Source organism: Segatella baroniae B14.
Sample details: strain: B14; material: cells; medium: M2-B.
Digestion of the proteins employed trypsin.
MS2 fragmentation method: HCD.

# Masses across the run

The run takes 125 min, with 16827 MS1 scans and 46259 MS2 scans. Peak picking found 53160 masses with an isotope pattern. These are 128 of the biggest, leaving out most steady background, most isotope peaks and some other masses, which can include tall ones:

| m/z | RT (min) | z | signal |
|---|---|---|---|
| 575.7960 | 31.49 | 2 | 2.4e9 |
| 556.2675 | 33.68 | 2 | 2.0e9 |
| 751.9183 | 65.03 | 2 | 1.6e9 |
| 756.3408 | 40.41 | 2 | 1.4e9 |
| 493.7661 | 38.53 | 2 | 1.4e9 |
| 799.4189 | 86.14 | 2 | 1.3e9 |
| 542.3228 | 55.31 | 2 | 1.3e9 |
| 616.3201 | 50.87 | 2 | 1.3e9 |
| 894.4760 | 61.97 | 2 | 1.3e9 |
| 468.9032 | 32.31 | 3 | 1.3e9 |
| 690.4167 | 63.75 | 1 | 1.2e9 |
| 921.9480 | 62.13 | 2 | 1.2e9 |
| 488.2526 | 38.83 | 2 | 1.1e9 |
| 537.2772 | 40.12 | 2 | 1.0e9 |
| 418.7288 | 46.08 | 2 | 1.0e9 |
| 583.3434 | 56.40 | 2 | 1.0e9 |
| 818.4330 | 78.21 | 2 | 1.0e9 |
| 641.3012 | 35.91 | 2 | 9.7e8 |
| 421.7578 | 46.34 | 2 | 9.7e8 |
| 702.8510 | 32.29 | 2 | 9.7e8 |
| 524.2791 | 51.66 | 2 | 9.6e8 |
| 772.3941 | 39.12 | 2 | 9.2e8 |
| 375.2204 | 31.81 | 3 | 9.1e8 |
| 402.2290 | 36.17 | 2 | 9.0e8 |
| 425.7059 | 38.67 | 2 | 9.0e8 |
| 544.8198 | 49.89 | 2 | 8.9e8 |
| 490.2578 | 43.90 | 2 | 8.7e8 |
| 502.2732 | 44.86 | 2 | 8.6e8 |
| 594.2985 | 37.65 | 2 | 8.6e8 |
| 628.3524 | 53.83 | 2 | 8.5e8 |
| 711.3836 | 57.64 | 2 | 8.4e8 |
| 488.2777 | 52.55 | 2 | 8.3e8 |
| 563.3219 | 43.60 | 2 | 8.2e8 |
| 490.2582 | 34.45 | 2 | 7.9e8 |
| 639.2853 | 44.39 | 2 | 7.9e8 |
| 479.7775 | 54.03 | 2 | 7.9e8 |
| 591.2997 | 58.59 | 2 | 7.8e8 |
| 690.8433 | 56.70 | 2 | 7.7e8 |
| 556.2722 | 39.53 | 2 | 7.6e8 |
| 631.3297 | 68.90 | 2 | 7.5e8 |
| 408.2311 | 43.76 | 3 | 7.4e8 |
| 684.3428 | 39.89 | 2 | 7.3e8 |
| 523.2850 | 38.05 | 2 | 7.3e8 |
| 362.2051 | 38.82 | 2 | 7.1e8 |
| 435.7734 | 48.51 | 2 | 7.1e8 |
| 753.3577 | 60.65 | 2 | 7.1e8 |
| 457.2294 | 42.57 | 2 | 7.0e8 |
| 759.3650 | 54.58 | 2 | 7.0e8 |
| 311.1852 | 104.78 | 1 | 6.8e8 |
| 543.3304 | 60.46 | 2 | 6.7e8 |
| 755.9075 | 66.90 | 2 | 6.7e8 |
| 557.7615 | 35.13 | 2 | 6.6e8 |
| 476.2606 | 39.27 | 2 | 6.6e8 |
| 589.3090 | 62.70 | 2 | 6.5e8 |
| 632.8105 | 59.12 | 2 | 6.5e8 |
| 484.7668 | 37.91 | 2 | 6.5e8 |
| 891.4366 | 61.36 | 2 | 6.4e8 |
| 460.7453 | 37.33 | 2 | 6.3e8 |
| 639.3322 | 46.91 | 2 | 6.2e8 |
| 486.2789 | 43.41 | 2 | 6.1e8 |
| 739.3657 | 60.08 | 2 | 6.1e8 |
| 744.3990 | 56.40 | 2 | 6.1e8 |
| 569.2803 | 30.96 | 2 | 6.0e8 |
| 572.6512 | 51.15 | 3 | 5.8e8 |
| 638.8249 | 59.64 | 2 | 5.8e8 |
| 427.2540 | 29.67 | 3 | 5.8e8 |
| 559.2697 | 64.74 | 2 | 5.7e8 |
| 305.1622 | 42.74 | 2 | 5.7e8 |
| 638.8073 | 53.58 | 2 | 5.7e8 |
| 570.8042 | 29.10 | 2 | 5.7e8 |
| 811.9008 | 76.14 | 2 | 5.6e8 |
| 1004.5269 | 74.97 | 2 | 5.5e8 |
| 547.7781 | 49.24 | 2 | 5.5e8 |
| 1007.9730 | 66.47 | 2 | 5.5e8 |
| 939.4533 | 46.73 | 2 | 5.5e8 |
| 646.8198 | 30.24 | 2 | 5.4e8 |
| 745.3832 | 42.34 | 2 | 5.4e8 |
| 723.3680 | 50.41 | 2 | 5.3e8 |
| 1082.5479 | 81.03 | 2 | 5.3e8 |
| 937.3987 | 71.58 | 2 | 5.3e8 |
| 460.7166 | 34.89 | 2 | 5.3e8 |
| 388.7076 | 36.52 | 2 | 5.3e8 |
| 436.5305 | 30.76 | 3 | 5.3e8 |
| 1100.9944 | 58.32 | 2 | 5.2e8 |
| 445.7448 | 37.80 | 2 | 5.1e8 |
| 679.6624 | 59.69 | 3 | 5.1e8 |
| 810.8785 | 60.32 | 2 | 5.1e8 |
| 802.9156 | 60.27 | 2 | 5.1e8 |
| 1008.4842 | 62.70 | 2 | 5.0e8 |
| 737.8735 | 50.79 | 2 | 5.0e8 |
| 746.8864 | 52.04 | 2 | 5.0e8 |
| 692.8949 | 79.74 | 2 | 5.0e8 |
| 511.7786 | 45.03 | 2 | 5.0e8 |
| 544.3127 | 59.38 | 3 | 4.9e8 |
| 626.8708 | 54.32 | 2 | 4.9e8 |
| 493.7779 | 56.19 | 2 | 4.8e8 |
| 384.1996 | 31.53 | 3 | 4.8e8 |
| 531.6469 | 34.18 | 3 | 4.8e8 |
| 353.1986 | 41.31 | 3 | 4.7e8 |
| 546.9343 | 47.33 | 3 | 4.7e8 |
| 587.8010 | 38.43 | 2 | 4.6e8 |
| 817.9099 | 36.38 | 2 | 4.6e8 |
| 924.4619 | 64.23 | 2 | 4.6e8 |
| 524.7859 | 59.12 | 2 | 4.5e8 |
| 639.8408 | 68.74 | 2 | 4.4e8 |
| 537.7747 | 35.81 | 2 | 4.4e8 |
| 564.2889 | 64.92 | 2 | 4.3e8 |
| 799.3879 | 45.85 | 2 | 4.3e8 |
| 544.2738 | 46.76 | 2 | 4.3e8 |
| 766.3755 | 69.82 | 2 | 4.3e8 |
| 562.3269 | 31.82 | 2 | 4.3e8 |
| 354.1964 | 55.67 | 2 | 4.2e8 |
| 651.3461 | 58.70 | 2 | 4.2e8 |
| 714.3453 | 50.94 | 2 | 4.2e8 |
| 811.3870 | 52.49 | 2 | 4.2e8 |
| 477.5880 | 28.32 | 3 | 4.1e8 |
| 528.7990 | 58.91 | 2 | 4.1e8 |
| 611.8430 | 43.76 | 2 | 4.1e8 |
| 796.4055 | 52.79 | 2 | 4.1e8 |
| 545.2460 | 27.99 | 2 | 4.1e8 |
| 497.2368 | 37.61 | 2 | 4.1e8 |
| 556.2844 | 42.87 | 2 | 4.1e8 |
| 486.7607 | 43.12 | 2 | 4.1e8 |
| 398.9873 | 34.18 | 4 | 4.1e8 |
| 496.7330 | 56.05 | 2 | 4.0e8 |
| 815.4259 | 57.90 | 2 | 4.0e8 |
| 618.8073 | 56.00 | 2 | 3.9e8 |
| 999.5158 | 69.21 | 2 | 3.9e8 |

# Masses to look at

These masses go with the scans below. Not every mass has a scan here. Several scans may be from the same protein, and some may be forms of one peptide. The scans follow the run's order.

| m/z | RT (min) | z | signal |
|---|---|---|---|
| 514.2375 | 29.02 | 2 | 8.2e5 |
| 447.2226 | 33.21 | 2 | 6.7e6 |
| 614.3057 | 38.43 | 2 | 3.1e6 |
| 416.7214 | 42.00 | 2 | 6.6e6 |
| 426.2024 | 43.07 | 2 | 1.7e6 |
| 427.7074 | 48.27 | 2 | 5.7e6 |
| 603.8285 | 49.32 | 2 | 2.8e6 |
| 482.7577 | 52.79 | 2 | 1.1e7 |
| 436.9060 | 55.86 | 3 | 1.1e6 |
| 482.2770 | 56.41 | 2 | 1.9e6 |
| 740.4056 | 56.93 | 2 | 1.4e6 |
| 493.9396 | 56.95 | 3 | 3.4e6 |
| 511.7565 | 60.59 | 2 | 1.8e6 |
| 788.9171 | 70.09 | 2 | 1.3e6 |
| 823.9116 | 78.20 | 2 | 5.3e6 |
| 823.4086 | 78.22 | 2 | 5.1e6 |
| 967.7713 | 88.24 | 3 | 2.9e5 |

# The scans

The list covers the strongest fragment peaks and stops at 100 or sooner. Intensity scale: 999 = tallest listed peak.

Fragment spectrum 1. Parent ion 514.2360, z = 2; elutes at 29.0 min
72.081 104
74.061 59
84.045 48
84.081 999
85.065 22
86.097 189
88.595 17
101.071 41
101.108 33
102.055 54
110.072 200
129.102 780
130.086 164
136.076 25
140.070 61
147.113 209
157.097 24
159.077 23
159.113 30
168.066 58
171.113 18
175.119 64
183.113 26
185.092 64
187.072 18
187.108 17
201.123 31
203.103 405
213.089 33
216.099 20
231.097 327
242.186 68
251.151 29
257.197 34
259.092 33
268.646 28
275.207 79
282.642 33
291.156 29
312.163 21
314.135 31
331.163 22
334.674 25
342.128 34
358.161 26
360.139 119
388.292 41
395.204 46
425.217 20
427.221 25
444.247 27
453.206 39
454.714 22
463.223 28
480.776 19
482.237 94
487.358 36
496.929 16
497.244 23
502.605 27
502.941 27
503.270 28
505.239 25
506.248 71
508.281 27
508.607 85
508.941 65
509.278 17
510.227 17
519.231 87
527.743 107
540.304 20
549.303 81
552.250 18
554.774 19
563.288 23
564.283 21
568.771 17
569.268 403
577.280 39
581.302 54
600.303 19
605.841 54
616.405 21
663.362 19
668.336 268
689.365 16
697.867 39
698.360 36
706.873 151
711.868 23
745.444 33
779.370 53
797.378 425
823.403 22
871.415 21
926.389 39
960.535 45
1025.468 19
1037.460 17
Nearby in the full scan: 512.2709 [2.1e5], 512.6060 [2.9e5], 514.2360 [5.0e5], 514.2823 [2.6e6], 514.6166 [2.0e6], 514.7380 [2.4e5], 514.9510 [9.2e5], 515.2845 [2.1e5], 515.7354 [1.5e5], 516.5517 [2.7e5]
Peptide: TEEVSSGYR
Chance of being right: 99%
Protein: Glutamate--tRNA ligase (gltX, D8DU35, Segatella baroniae)
Annotated peaks:
ion	m/z
y7	797.378
a2	203.103
y5	569.268
b2	231.097
y6	668.336
b3	360.139
immonium V	72.081
y4	482.237
y1	175.119
a1	74.061
immonium E	102.055
y7-H2O	779.370
immonium E-H2O	84.045
y3	395.204
b3-H2O	342.128
b2-H2O	213.089
int. EEV	358.161
immonium Y	136.076
y6^2+	334.674
y8-H2O^2+	454.714
Probably co-isolated: KSDLHSQEEVLKK (3+), giving y1 147.113, y2 275.207, b3 331.163, y3 388.292, b4 444.247, y4 487.358, b5 581.302, y5 616.405, y6 745.444, y8 960.535

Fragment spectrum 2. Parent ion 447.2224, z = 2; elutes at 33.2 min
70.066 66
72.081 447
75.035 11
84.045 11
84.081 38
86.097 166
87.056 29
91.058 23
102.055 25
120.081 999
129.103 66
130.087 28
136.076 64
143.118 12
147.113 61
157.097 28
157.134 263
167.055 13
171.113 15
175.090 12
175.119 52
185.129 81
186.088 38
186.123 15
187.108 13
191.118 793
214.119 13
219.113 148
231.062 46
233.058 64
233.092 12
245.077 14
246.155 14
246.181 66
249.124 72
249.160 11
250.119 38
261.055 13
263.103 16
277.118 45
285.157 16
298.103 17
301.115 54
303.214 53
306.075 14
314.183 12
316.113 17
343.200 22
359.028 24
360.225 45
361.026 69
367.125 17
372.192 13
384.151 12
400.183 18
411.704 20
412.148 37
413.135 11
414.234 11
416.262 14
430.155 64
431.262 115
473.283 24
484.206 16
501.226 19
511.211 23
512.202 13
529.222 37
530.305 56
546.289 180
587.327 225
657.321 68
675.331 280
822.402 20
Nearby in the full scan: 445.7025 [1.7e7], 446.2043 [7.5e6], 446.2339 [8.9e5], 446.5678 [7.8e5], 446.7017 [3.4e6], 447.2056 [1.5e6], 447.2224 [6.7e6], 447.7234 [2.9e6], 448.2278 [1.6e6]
Peptide: AFEDANVK
Chance of being right: 99%
Protein: Orotate phosphoribosyltransferase (pyrE, D8DXE6, Segatella baroniae)
Annotated peaks:
ion	m/z
immonium F	120.081
a2	191.118
immonium V	72.081
y6	675.331
y5	546.289
b2	219.113
y4	431.262
int. FE-CO	249.124
y6-H2O	657.321
y1-H2O	129.103
y2	246.181
int. EDAN	430.155
y1	147.113
int. DAN	301.115
y3	360.225
int. FE	277.118
int. AN	186.088
immonium K-NH3	84.081
immonium N	87.056
y1-NH3	130.087
immonium E	102.055
y3-NH3	343.200
y7^2+	411.704
y7	822.402
int. DANV	400.183
int. EDA	316.113
int. EDA-H2O	298.103
int. ANV	285.157
int. NV-CO	186.123
int. ED	245.077
int. NV	214.119
y4-NH3	414.234
immonium E-H2O	84.045

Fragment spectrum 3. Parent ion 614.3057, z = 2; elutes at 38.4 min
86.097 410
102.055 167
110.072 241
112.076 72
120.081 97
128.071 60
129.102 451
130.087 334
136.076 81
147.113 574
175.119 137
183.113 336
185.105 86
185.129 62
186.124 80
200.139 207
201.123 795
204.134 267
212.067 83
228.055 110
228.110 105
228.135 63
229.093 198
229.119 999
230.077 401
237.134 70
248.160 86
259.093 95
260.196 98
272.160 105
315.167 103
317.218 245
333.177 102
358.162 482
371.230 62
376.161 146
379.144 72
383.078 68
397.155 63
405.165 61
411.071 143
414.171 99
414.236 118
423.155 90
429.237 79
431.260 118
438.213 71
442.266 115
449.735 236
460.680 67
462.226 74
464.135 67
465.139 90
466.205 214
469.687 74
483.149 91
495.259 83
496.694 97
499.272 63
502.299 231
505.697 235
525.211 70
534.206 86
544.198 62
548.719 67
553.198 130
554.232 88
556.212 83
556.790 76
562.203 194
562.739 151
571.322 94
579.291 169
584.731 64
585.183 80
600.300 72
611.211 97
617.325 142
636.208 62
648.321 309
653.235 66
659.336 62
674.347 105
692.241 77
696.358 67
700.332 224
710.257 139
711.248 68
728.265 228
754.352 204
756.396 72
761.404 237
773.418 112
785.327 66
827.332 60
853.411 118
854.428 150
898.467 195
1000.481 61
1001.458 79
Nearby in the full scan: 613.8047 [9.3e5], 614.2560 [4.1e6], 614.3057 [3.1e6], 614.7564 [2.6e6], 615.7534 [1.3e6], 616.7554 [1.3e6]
Peptide: not identified

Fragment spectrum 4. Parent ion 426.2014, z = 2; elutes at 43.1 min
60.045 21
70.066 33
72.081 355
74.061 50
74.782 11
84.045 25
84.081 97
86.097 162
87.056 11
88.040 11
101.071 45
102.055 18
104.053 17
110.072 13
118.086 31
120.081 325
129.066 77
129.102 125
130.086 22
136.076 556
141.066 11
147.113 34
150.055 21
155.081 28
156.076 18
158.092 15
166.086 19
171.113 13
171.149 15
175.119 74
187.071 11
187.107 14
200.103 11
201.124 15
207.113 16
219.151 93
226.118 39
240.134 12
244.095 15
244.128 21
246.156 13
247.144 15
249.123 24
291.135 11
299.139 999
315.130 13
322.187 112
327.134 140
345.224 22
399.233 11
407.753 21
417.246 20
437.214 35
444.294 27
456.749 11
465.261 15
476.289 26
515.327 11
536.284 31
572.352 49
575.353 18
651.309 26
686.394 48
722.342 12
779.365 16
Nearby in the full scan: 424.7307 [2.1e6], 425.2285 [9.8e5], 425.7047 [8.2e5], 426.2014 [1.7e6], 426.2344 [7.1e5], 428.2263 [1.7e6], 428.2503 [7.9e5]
Peptide: not identified

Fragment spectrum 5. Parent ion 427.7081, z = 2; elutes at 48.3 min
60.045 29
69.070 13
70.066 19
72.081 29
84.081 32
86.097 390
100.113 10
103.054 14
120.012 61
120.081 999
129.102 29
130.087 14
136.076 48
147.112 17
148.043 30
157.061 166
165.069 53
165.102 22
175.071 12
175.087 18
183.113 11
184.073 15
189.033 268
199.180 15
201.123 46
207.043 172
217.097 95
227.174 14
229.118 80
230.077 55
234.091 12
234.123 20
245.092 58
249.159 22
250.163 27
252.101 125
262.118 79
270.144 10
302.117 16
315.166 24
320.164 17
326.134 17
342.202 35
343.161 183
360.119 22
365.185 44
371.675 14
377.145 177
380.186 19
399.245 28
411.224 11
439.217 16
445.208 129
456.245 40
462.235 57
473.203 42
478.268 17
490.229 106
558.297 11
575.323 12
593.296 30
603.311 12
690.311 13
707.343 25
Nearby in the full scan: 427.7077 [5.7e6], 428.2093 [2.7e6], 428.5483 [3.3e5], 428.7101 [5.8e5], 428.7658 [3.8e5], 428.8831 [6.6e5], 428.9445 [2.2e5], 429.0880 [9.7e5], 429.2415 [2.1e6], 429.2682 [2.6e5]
Peptide: unassigned

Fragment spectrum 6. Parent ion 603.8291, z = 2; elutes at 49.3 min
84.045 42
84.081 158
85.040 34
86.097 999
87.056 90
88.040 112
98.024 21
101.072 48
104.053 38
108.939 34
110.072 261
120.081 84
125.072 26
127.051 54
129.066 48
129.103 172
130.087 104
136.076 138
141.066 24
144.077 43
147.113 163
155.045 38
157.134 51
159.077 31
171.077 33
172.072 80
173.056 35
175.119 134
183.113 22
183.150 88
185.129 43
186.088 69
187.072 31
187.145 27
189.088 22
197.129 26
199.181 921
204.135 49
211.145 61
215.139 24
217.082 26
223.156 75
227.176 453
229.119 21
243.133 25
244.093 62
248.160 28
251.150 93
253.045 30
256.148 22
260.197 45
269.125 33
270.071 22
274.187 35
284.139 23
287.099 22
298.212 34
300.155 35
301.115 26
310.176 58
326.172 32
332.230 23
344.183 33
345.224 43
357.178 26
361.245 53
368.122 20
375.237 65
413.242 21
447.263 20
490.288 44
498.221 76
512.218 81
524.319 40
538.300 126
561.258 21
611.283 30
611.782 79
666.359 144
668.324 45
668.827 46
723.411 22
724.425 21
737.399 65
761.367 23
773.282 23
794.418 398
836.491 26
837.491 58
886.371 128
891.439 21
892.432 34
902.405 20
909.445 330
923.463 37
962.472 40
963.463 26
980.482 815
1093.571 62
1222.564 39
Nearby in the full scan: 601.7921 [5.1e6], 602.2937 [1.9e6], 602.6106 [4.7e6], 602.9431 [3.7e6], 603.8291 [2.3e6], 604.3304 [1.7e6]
Peptide: LLADGAQYTVR
Chance of being right: 99%
Protein: Glutamate--tRNA ligase (gltX, D8DU35, Segatella baroniae)
Annotated peaks:
ion	m/z
immonium L/I	86.097
a2	199.181
y9	980.482
b2	227.176
y7	794.418
y8	909.445
y5	666.359
immonium Y	136.076
y1	175.119
y4	538.300
immonium D	88.040
y6	737.399
y3	375.237
y10	1093.571
int. ADG	244.093
int. LA-CO	157.134
int. GA	129.066
immonium Q	101.072
int. LA	185.129
immonium Q-NH3	84.045
y9-H2O	962.472
y2	274.187
int. LAD	300.155
int. DG	173.056
b3	298.212
int. AD	187.072
int. AD-CO	159.077
y9-NH3	963.463
int. LADG	357.178
y8-H2O	891.439
b4	413.242

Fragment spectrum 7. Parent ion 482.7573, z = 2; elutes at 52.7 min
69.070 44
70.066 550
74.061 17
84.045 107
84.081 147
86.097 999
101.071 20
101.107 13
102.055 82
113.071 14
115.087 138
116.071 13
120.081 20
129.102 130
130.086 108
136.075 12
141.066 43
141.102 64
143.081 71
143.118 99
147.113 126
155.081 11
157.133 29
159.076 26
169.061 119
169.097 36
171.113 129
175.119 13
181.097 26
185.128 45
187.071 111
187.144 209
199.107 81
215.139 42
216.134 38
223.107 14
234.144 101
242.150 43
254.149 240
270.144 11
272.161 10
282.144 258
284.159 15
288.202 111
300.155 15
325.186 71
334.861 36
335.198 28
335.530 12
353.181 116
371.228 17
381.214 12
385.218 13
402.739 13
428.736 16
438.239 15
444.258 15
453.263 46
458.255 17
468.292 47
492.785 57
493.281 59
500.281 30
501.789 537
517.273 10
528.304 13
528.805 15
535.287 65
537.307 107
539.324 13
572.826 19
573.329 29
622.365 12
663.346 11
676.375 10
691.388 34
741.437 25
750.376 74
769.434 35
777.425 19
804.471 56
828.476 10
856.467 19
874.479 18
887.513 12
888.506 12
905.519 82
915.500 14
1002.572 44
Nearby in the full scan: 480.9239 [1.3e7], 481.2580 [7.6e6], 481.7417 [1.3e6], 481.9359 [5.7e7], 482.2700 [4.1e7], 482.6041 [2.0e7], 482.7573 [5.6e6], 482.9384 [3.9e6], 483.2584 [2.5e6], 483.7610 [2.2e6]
Peptide: TLSYPDLR
Chance of being right: 95%
Protein: Orotate phosphoribosyltransferase (pyrE, D8DXE6, Segatella baroniae)
Annotated peaks:
ion	m/z
immonium L/I	86.097
immonium P	70.066
a2	187.144
y2	288.202
y6	750.376
b2	215.139
y4	500.281
a1	74.061
b3-H2O	284.159
y1	175.119
y3-H2O	385.218
immonium Y	136.075
y5	663.346
Probably co-isolated: EGIAAPTIRPGFSK (3+), giving y1 147.113, b2 187.071, y2 234.144, b3 300.155, y3 381.214, y5 535.287, y6 691.388, y7 804.471, y8 905.519, y9 1002.572

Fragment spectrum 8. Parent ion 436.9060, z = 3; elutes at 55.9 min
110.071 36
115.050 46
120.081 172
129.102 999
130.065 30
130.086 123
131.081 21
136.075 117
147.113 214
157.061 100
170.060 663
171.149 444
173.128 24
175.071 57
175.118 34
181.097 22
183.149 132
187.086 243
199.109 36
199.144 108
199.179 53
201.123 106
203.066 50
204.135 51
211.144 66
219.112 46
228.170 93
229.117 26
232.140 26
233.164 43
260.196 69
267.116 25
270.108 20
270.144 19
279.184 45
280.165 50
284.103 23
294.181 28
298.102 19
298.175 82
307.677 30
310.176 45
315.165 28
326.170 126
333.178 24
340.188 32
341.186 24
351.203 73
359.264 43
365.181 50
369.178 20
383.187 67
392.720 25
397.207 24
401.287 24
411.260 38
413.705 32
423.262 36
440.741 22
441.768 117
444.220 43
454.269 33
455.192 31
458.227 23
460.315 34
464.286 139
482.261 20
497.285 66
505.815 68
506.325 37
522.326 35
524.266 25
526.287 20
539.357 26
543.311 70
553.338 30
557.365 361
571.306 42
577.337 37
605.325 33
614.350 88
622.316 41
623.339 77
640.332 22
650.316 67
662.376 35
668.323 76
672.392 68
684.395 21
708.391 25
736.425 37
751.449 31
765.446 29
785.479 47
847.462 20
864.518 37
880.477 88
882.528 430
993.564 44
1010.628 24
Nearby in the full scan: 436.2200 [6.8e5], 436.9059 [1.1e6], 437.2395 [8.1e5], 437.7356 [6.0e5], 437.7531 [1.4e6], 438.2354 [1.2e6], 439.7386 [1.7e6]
Peptide: SDILDDKVLYK
Chance of being right: 90%
Protein: Glutamate--tRNA ligase (gltX, D8DU35, Segatella baroniae)
Annotated peaks:
ion	m/z
y1-H2O	129.102
y1	147.113
y1-NH3	130.086
immonium Y	136.075
y7	880.477
y8^2+	497.285
a2	175.071
b2	203.066
y2	310.176
y8	993.564
y3	423.262
y4	522.326
y6	765.446
y7^2+	440.741
Probably co-isolated: VVVKPLDPTVLK (3+), giving b2 199.144, y2 260.196, y3 359.264, y4 460.315, y5 557.365, y6 672.392, y7 785.479, y8 882.528, y9 1010.628

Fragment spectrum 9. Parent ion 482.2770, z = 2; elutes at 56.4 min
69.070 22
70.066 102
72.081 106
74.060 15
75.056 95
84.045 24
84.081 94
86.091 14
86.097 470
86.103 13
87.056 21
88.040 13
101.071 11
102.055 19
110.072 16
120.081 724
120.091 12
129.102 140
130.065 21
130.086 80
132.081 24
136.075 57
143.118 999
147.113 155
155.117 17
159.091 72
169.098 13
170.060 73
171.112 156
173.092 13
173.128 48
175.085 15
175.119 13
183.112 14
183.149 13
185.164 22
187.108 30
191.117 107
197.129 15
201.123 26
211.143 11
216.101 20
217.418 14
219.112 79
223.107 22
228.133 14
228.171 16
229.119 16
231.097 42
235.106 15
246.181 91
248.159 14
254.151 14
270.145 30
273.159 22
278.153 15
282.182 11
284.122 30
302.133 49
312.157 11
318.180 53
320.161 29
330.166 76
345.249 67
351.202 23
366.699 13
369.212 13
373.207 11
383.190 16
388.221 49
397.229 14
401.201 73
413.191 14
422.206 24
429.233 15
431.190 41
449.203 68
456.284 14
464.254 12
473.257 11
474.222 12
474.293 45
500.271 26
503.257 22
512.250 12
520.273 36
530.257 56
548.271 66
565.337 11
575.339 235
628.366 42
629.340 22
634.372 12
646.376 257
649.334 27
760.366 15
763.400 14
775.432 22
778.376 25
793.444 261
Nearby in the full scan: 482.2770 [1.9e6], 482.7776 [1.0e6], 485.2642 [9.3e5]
Peptide: GIFATEVVK
Chance of being right: 99%
Protein: N-acetyl-gamma-glutamyl-phosphate reductase (argC, D8DU51, Segatella baroniae)
Annotated peaks:
ion	m/z
a2	143.118
immonium F	120.081
immonium L/I	86.097
y7	793.444
y6	646.376
y5	575.339
b2	171.112
y1	147.113
y1-H2O	129.102
int. FA-CO	191.117
immonium V	72.081
immonium K-NH3	84.081
y2	246.181
y1-NH3	130.086
int. FA	219.112
int. TEV	330.166
int. ATEV	401.201
int. FATE	449.203
y3	345.249
b3	318.180
int. ATE	302.133
y7-H2O^2+	388.221
y4	474.293
y6-H2O	628.366
int. TE	231.097
int. ATE-H2O	284.122
int. FAT	320.161
int. EV-CO	201.123
immonium E-H2O	84.045
y7-H2O	775.432
immonium E	102.055
int. EV	229.119
y2-H2O	228.171
immonium T	74.060
int. TEVV	429.233
y4-H2O	456.284
y7^2+	397.229
int. AT	173.092
int. TEV-H2O	312.157

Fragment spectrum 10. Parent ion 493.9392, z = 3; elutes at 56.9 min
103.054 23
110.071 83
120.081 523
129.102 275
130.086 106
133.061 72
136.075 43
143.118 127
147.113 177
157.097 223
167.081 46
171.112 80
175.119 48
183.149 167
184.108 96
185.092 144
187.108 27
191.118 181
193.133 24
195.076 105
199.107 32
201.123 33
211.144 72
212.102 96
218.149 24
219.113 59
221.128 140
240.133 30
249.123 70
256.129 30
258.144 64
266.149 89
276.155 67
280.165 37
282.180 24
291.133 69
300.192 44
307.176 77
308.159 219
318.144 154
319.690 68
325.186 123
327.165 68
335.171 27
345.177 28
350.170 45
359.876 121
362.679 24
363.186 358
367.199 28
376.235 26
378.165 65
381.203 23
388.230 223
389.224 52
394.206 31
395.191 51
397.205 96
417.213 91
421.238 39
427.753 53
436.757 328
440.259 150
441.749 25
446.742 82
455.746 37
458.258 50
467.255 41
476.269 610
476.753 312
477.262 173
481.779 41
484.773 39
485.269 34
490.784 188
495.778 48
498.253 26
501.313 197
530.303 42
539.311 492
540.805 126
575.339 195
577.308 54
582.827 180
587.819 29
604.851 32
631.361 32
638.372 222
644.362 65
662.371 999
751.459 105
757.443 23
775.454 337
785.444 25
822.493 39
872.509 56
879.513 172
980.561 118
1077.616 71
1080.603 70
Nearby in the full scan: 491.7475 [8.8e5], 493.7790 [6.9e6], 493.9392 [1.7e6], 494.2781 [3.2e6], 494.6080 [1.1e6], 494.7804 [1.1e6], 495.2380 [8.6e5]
Peptide: FAPSPTGALHIGGVR
Chance of being right: 99%
Protein: Glutamate--tRNA ligase (gltX, D8DU35, Segatella baroniae)
Annotated peaks:
ion	m/z
immonium F	120.081
y11^2+	539.311
y4	388.230
y6	638.372
y5	501.313
y10^2+	490.784
a2	191.118
y12^2+	582.827
y9	879.513
y9^2+	440.259
y10	980.561
y7	751.459
immonium H	110.071
y11	1077.616
y6^2+	319.690
int. PTGA	327.165
b2	219.113
int. PTGALH	577.308
y1	175.119
y11-H2O^2+	530.303
y10-H2O^2+	481.779
y13^3+	421.238
y8	822.493
int. APS	256.129
y7^2+	376.235
Probably co-isolated: NPLSVLSEK (2+), giving y1 147.113, b2 212.102, y2 276.155, b3 325.186, y3 363.186, y4 476.269, y5 575.339, y6 662.371, y7 775.454, y8 872.509

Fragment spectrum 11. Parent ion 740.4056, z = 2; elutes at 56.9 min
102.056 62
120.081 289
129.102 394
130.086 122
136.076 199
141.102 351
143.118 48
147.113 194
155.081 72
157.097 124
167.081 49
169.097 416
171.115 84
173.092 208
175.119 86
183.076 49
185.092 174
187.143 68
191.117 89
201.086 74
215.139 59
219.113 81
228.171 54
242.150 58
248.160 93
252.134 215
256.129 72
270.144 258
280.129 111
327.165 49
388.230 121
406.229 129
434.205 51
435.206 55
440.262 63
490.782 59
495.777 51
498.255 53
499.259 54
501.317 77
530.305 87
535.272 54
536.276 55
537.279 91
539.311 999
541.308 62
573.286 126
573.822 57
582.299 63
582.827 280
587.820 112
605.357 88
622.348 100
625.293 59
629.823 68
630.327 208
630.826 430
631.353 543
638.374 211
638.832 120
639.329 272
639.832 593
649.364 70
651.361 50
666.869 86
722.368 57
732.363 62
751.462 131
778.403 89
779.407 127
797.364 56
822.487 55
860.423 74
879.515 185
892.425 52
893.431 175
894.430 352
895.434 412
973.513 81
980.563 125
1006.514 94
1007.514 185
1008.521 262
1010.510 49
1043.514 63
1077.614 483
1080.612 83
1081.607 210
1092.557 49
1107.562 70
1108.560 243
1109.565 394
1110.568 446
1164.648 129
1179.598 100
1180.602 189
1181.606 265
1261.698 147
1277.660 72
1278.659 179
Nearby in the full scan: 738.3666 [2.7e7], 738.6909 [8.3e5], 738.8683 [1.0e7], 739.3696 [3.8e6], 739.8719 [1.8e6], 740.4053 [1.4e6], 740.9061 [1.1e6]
The same neutral mass as scan 10, in a different charge state and at about the same time. Shared peaks include that scan's y8, y9, y9^2+, y10, y10^2+, y11, y11^2+ and y12^2+.
Peptide: FAPSPTGALHIGGVR
Chance of being right: 99%
Protein: Glutamate--tRNA ligase (gltX, D8DU35, Segatella baroniae)
Annotated peaks:
ion	m/z
y11^2+	539.311
y13^2+	631.353
y11	1077.614
immonium F	120.081
y12^2+	582.827
y6	638.374
y9	879.515
y13	1261.698
y7	751.462
y12	1164.648
y10	980.563
y4	388.230
y13-H2O^2+	622.348
a2	191.117
y11-H2O^2+	530.305
y1	175.119
y14^2+	666.869
b2	219.113
y5	501.317
int. APS	256.129
y9^2+	440.262
y10^2+	490.782
int. GAL	242.150
y12-H2O^2+	573.822
y8	822.487
int. PTGA	327.165

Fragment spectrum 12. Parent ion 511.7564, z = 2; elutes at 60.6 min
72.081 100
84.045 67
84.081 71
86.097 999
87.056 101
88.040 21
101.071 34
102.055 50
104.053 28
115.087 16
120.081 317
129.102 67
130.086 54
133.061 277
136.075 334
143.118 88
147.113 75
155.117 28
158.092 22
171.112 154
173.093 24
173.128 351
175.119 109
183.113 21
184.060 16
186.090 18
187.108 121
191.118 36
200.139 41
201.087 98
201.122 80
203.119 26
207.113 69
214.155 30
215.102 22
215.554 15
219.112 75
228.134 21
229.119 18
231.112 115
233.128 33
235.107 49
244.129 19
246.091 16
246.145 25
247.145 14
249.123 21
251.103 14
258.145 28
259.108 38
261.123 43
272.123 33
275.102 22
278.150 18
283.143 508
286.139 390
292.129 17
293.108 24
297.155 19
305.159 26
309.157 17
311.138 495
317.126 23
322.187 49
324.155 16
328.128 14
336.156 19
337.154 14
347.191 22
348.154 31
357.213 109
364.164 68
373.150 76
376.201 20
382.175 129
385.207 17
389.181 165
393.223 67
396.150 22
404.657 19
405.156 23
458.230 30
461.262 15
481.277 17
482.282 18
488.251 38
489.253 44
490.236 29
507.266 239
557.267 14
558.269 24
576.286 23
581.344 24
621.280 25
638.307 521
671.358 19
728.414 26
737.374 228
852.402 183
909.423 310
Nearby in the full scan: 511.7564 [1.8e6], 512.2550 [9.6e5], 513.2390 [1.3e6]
Peptide: LGDVMNAFR
Chance of being right: 99%
Protein: Glutamate--tRNA ligase (gltX, D8DU35, Segatella baroniae)
Annotated peaks:
ion	m/z
immonium L/I	86.097
y5	638.307
b3	286.139
immonium F	120.081
y8	909.423
y4	507.266
y6	737.374
y7	852.402
b2	171.112
int. DV-CO	187.108
y1	175.119
a4	357.213
immonium N	87.056
immonium V	72.081
a2	143.118
int. AF	219.112
y3	393.223
y2	322.187
y4-H2O	489.253
int. AF-CO	191.118
int. GDV	272.123
y4-NH3	490.236
a3	258.145
immonium M	104.053
y2-NH3	305.159
y5-NH3	621.280
int. MNA	317.126
y1-NH3	158.092
int. DV	215.102
immonium D	88.040
y3-NH3	376.201
b4	385.207
int. MN	246.091

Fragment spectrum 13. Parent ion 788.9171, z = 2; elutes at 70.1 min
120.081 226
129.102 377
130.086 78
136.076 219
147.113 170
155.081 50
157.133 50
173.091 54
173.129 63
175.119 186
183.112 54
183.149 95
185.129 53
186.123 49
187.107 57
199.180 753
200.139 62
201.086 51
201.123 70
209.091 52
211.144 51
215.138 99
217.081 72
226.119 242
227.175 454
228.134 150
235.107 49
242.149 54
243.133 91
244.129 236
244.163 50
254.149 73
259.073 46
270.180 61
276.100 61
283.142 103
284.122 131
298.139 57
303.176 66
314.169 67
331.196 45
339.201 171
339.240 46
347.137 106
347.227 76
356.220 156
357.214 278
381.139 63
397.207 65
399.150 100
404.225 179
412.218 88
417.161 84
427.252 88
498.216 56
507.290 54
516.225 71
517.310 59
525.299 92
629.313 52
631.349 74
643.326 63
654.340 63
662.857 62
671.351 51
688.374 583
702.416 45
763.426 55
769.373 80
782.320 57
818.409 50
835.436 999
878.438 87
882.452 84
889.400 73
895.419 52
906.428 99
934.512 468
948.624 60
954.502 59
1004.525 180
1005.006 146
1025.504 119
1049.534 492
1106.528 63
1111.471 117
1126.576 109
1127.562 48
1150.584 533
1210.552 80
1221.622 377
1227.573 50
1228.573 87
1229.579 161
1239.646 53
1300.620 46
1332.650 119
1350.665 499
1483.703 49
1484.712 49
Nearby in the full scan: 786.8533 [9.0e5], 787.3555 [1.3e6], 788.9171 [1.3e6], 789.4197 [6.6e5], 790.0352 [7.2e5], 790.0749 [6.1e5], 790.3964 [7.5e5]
Peptide: LIEATDVFGNITQR
Chance of being right: 99%
Protein: YD repeat-containing protein (PBR_0941, D8DSZ1, Segatella baroniae)
Annotated peaks:
ion	m/z
y7	835.436
a2	199.180
y6	688.374
y10	1150.584
y12	1350.665
y9	1049.534
y8	934.512
b2	227.175
y11	1221.622
immonium F	120.081
y1	175.119
y3	404.225
b3	356.220
int. NI	228.134
y12-H2O	1332.650
int. IT	215.138
int. IE	243.133
b4	427.252
int. EATD	417.161
y5	631.349
int. TD	217.081
int. IEA	314.169
y2	303.176
b6	643.326
int. NI-CO	200.139
y4	517.310
int. AT	173.091
y6-NH3	671.351
int. EA	201.086
int. AT-H2O	155.081
y7-NH3	818.409

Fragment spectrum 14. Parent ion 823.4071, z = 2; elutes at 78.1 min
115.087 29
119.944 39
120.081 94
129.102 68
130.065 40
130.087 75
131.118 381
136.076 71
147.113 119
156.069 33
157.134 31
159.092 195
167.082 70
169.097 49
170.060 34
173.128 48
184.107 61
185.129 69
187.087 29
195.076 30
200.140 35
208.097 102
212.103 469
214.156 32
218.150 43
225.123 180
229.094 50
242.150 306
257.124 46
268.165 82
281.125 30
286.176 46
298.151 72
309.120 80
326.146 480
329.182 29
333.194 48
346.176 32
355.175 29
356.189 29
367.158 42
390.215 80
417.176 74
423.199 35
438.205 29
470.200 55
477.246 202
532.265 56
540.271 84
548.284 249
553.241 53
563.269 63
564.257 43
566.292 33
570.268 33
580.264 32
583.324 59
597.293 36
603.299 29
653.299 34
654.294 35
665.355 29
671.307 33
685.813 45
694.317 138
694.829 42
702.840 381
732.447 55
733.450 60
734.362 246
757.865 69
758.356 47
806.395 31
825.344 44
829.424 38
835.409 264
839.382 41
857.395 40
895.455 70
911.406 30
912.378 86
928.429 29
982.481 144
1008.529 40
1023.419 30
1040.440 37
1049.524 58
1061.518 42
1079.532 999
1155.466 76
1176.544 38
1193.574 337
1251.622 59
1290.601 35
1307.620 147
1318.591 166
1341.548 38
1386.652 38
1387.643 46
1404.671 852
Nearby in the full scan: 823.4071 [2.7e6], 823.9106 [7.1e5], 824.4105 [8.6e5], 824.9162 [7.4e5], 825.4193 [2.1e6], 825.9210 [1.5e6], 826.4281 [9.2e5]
Peptide: LQPNNPFTWASGWK
Chance of being right: 99%
Protein: Orotate phosphoribosyltransferase (pyrE, D8DXE6, Segatella baroniae)
Annotated peaks:
ion	m/z
y9	1079.532
y12	1404.671
int. PNN	326.146
int. PN	212.103
y12^2+	702.840
y10	1193.574
b2	242.150
y7	835.409
y5	548.284
y6	734.362
y4	477.246
immonium W	159.092
b2-NH3	225.123
y11	1307.620
y8	982.481
y1	147.113
immonium F	120.081
y9^2+	540.271
y3	390.215
y1-NH3	130.087
y13-H2O^2+	757.865
y1-H2O	129.102
int. PN-CO	184.107
int. NN	229.094
y2	333.194
y13-NH3^2+	758.356
y12-NH3	1387.643
y9-H2O	1061.518
y12-H2O	1386.652
y10-NH3	1176.544
y10^2+	597.293
y11-NH3	1290.601
int. PNNP	423.199
int. PNNPF	570.268
int. PFT	346.176
a2	214.156

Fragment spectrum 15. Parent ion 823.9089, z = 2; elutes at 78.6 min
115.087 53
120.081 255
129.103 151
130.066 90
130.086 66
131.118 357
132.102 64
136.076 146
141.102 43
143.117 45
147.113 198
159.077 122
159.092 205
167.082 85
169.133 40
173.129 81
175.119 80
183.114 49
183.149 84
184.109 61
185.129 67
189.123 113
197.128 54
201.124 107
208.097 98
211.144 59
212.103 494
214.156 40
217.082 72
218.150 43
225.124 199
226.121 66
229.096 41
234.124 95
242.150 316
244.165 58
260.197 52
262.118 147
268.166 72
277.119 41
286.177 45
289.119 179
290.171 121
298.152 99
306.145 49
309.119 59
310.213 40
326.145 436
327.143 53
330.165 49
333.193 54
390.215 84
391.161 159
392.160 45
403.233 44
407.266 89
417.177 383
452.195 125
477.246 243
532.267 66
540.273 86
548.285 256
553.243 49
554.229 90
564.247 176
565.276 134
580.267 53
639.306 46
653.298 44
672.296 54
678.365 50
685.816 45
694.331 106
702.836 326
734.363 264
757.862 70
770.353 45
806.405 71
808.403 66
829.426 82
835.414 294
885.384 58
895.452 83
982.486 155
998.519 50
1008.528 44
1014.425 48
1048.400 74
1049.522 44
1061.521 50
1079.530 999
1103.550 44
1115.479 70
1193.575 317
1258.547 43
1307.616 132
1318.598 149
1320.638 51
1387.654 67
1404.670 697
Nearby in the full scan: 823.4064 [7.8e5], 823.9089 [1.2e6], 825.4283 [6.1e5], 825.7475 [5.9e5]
Peptide: LQPNNPFTWASGWK as its M+1 isotope
Chance of being right: 99%
Protein: Orotate phosphoribosyltransferase (pyrE, D8DXE6, Segatella baroniae)
Annotated peaks:
ion	m/z
y9	1079.530
y12	1404.670
int. PN	212.103
int. PNN	326.145
y12^2+	702.836
y10	1193.575
b2	242.150
y7	835.414
y6	734.363
y5	548.285
immonium F	120.081
y4	477.246
immonium W	159.092
b2-NH3	225.124
y1	147.113
y8	982.486
y1-H2O	129.103
y11	1307.616
int. AS	159.077
y12-NH3^2+	694.331
y9^2+	540.273
y3	390.215
y13-H2O^2+	757.862
y12-NH3	1387.654
int. QP	226.121
y1-NH3	130.086
int. PN-CO	184.109
y2	333.193
y9-H2O	1061.521
int. NN	229.096
a2	214.156

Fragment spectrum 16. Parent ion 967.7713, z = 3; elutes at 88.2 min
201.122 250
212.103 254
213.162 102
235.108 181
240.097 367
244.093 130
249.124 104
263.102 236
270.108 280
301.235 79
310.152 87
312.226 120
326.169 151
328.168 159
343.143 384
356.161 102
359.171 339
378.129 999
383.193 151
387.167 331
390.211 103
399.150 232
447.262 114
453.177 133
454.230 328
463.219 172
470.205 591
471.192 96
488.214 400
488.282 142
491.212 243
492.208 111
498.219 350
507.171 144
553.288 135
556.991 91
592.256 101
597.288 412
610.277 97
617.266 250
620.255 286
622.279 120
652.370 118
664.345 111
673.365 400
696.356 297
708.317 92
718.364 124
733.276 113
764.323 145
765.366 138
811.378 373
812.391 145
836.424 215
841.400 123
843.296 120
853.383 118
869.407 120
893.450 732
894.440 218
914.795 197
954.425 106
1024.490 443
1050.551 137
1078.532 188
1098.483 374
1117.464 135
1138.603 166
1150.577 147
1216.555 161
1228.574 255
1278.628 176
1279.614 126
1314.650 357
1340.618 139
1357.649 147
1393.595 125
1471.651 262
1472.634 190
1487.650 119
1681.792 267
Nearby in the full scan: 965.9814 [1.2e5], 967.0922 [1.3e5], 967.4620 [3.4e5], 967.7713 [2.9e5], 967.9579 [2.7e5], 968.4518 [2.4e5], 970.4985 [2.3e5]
Peptide: no confident match

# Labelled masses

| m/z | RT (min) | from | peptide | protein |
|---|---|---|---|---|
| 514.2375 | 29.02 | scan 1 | TEEVSSGYR | gltX |
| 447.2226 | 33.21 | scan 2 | AFEDANVK | pyrE |
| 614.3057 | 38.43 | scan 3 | unlabelled | - |
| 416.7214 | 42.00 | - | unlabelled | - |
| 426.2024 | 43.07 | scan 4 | unlabelled | - |
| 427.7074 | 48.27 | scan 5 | unlabelled | - |
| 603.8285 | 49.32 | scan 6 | LLADGAQYTVR | gltX |
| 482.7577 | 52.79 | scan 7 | TLSYPDLR | pyrE |
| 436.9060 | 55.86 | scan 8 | SDILDDKVLYK | gltX |
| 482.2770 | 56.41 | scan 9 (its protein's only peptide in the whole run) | GIFATEVVK | argC (rests on one peptide) |
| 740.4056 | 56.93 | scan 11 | FAPSPTGALHIGGVR | gltX |
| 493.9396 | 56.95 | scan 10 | FAPSPTGALHIGGVR | gltX |
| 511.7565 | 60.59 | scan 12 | LGDVMNAFR | gltX |
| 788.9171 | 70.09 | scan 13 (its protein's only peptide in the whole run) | LIEATDVFGNITQR | YD repeat-containing protein (D8DSZ1) (rests on one peptide) |
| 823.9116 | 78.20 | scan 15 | LQPNNPFTWASGWK as its M+1 isotope | pyrE |
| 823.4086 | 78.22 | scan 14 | LQPNNPFTWASGWK | pyrE |
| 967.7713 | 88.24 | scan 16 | unlabelled | - |

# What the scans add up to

- Scans 1, 6, 8, 10, 11 and 12: 5 peptides of Glutamate--tRNA ligase (gltX, D8DU35, Segatella baroniae). These scans cover residues 10-24, 150-160, 183-193, 283-291 and 461-469 of its 505 residues.
- Scans 2, 7, 14 and 15: 3 peptides of Orotate phosphoribosyltransferase (pyrE, D8DXE6, Segatella baroniae). These scans cover residues 20-33, 43-50 and 163-170 of its 210 residues.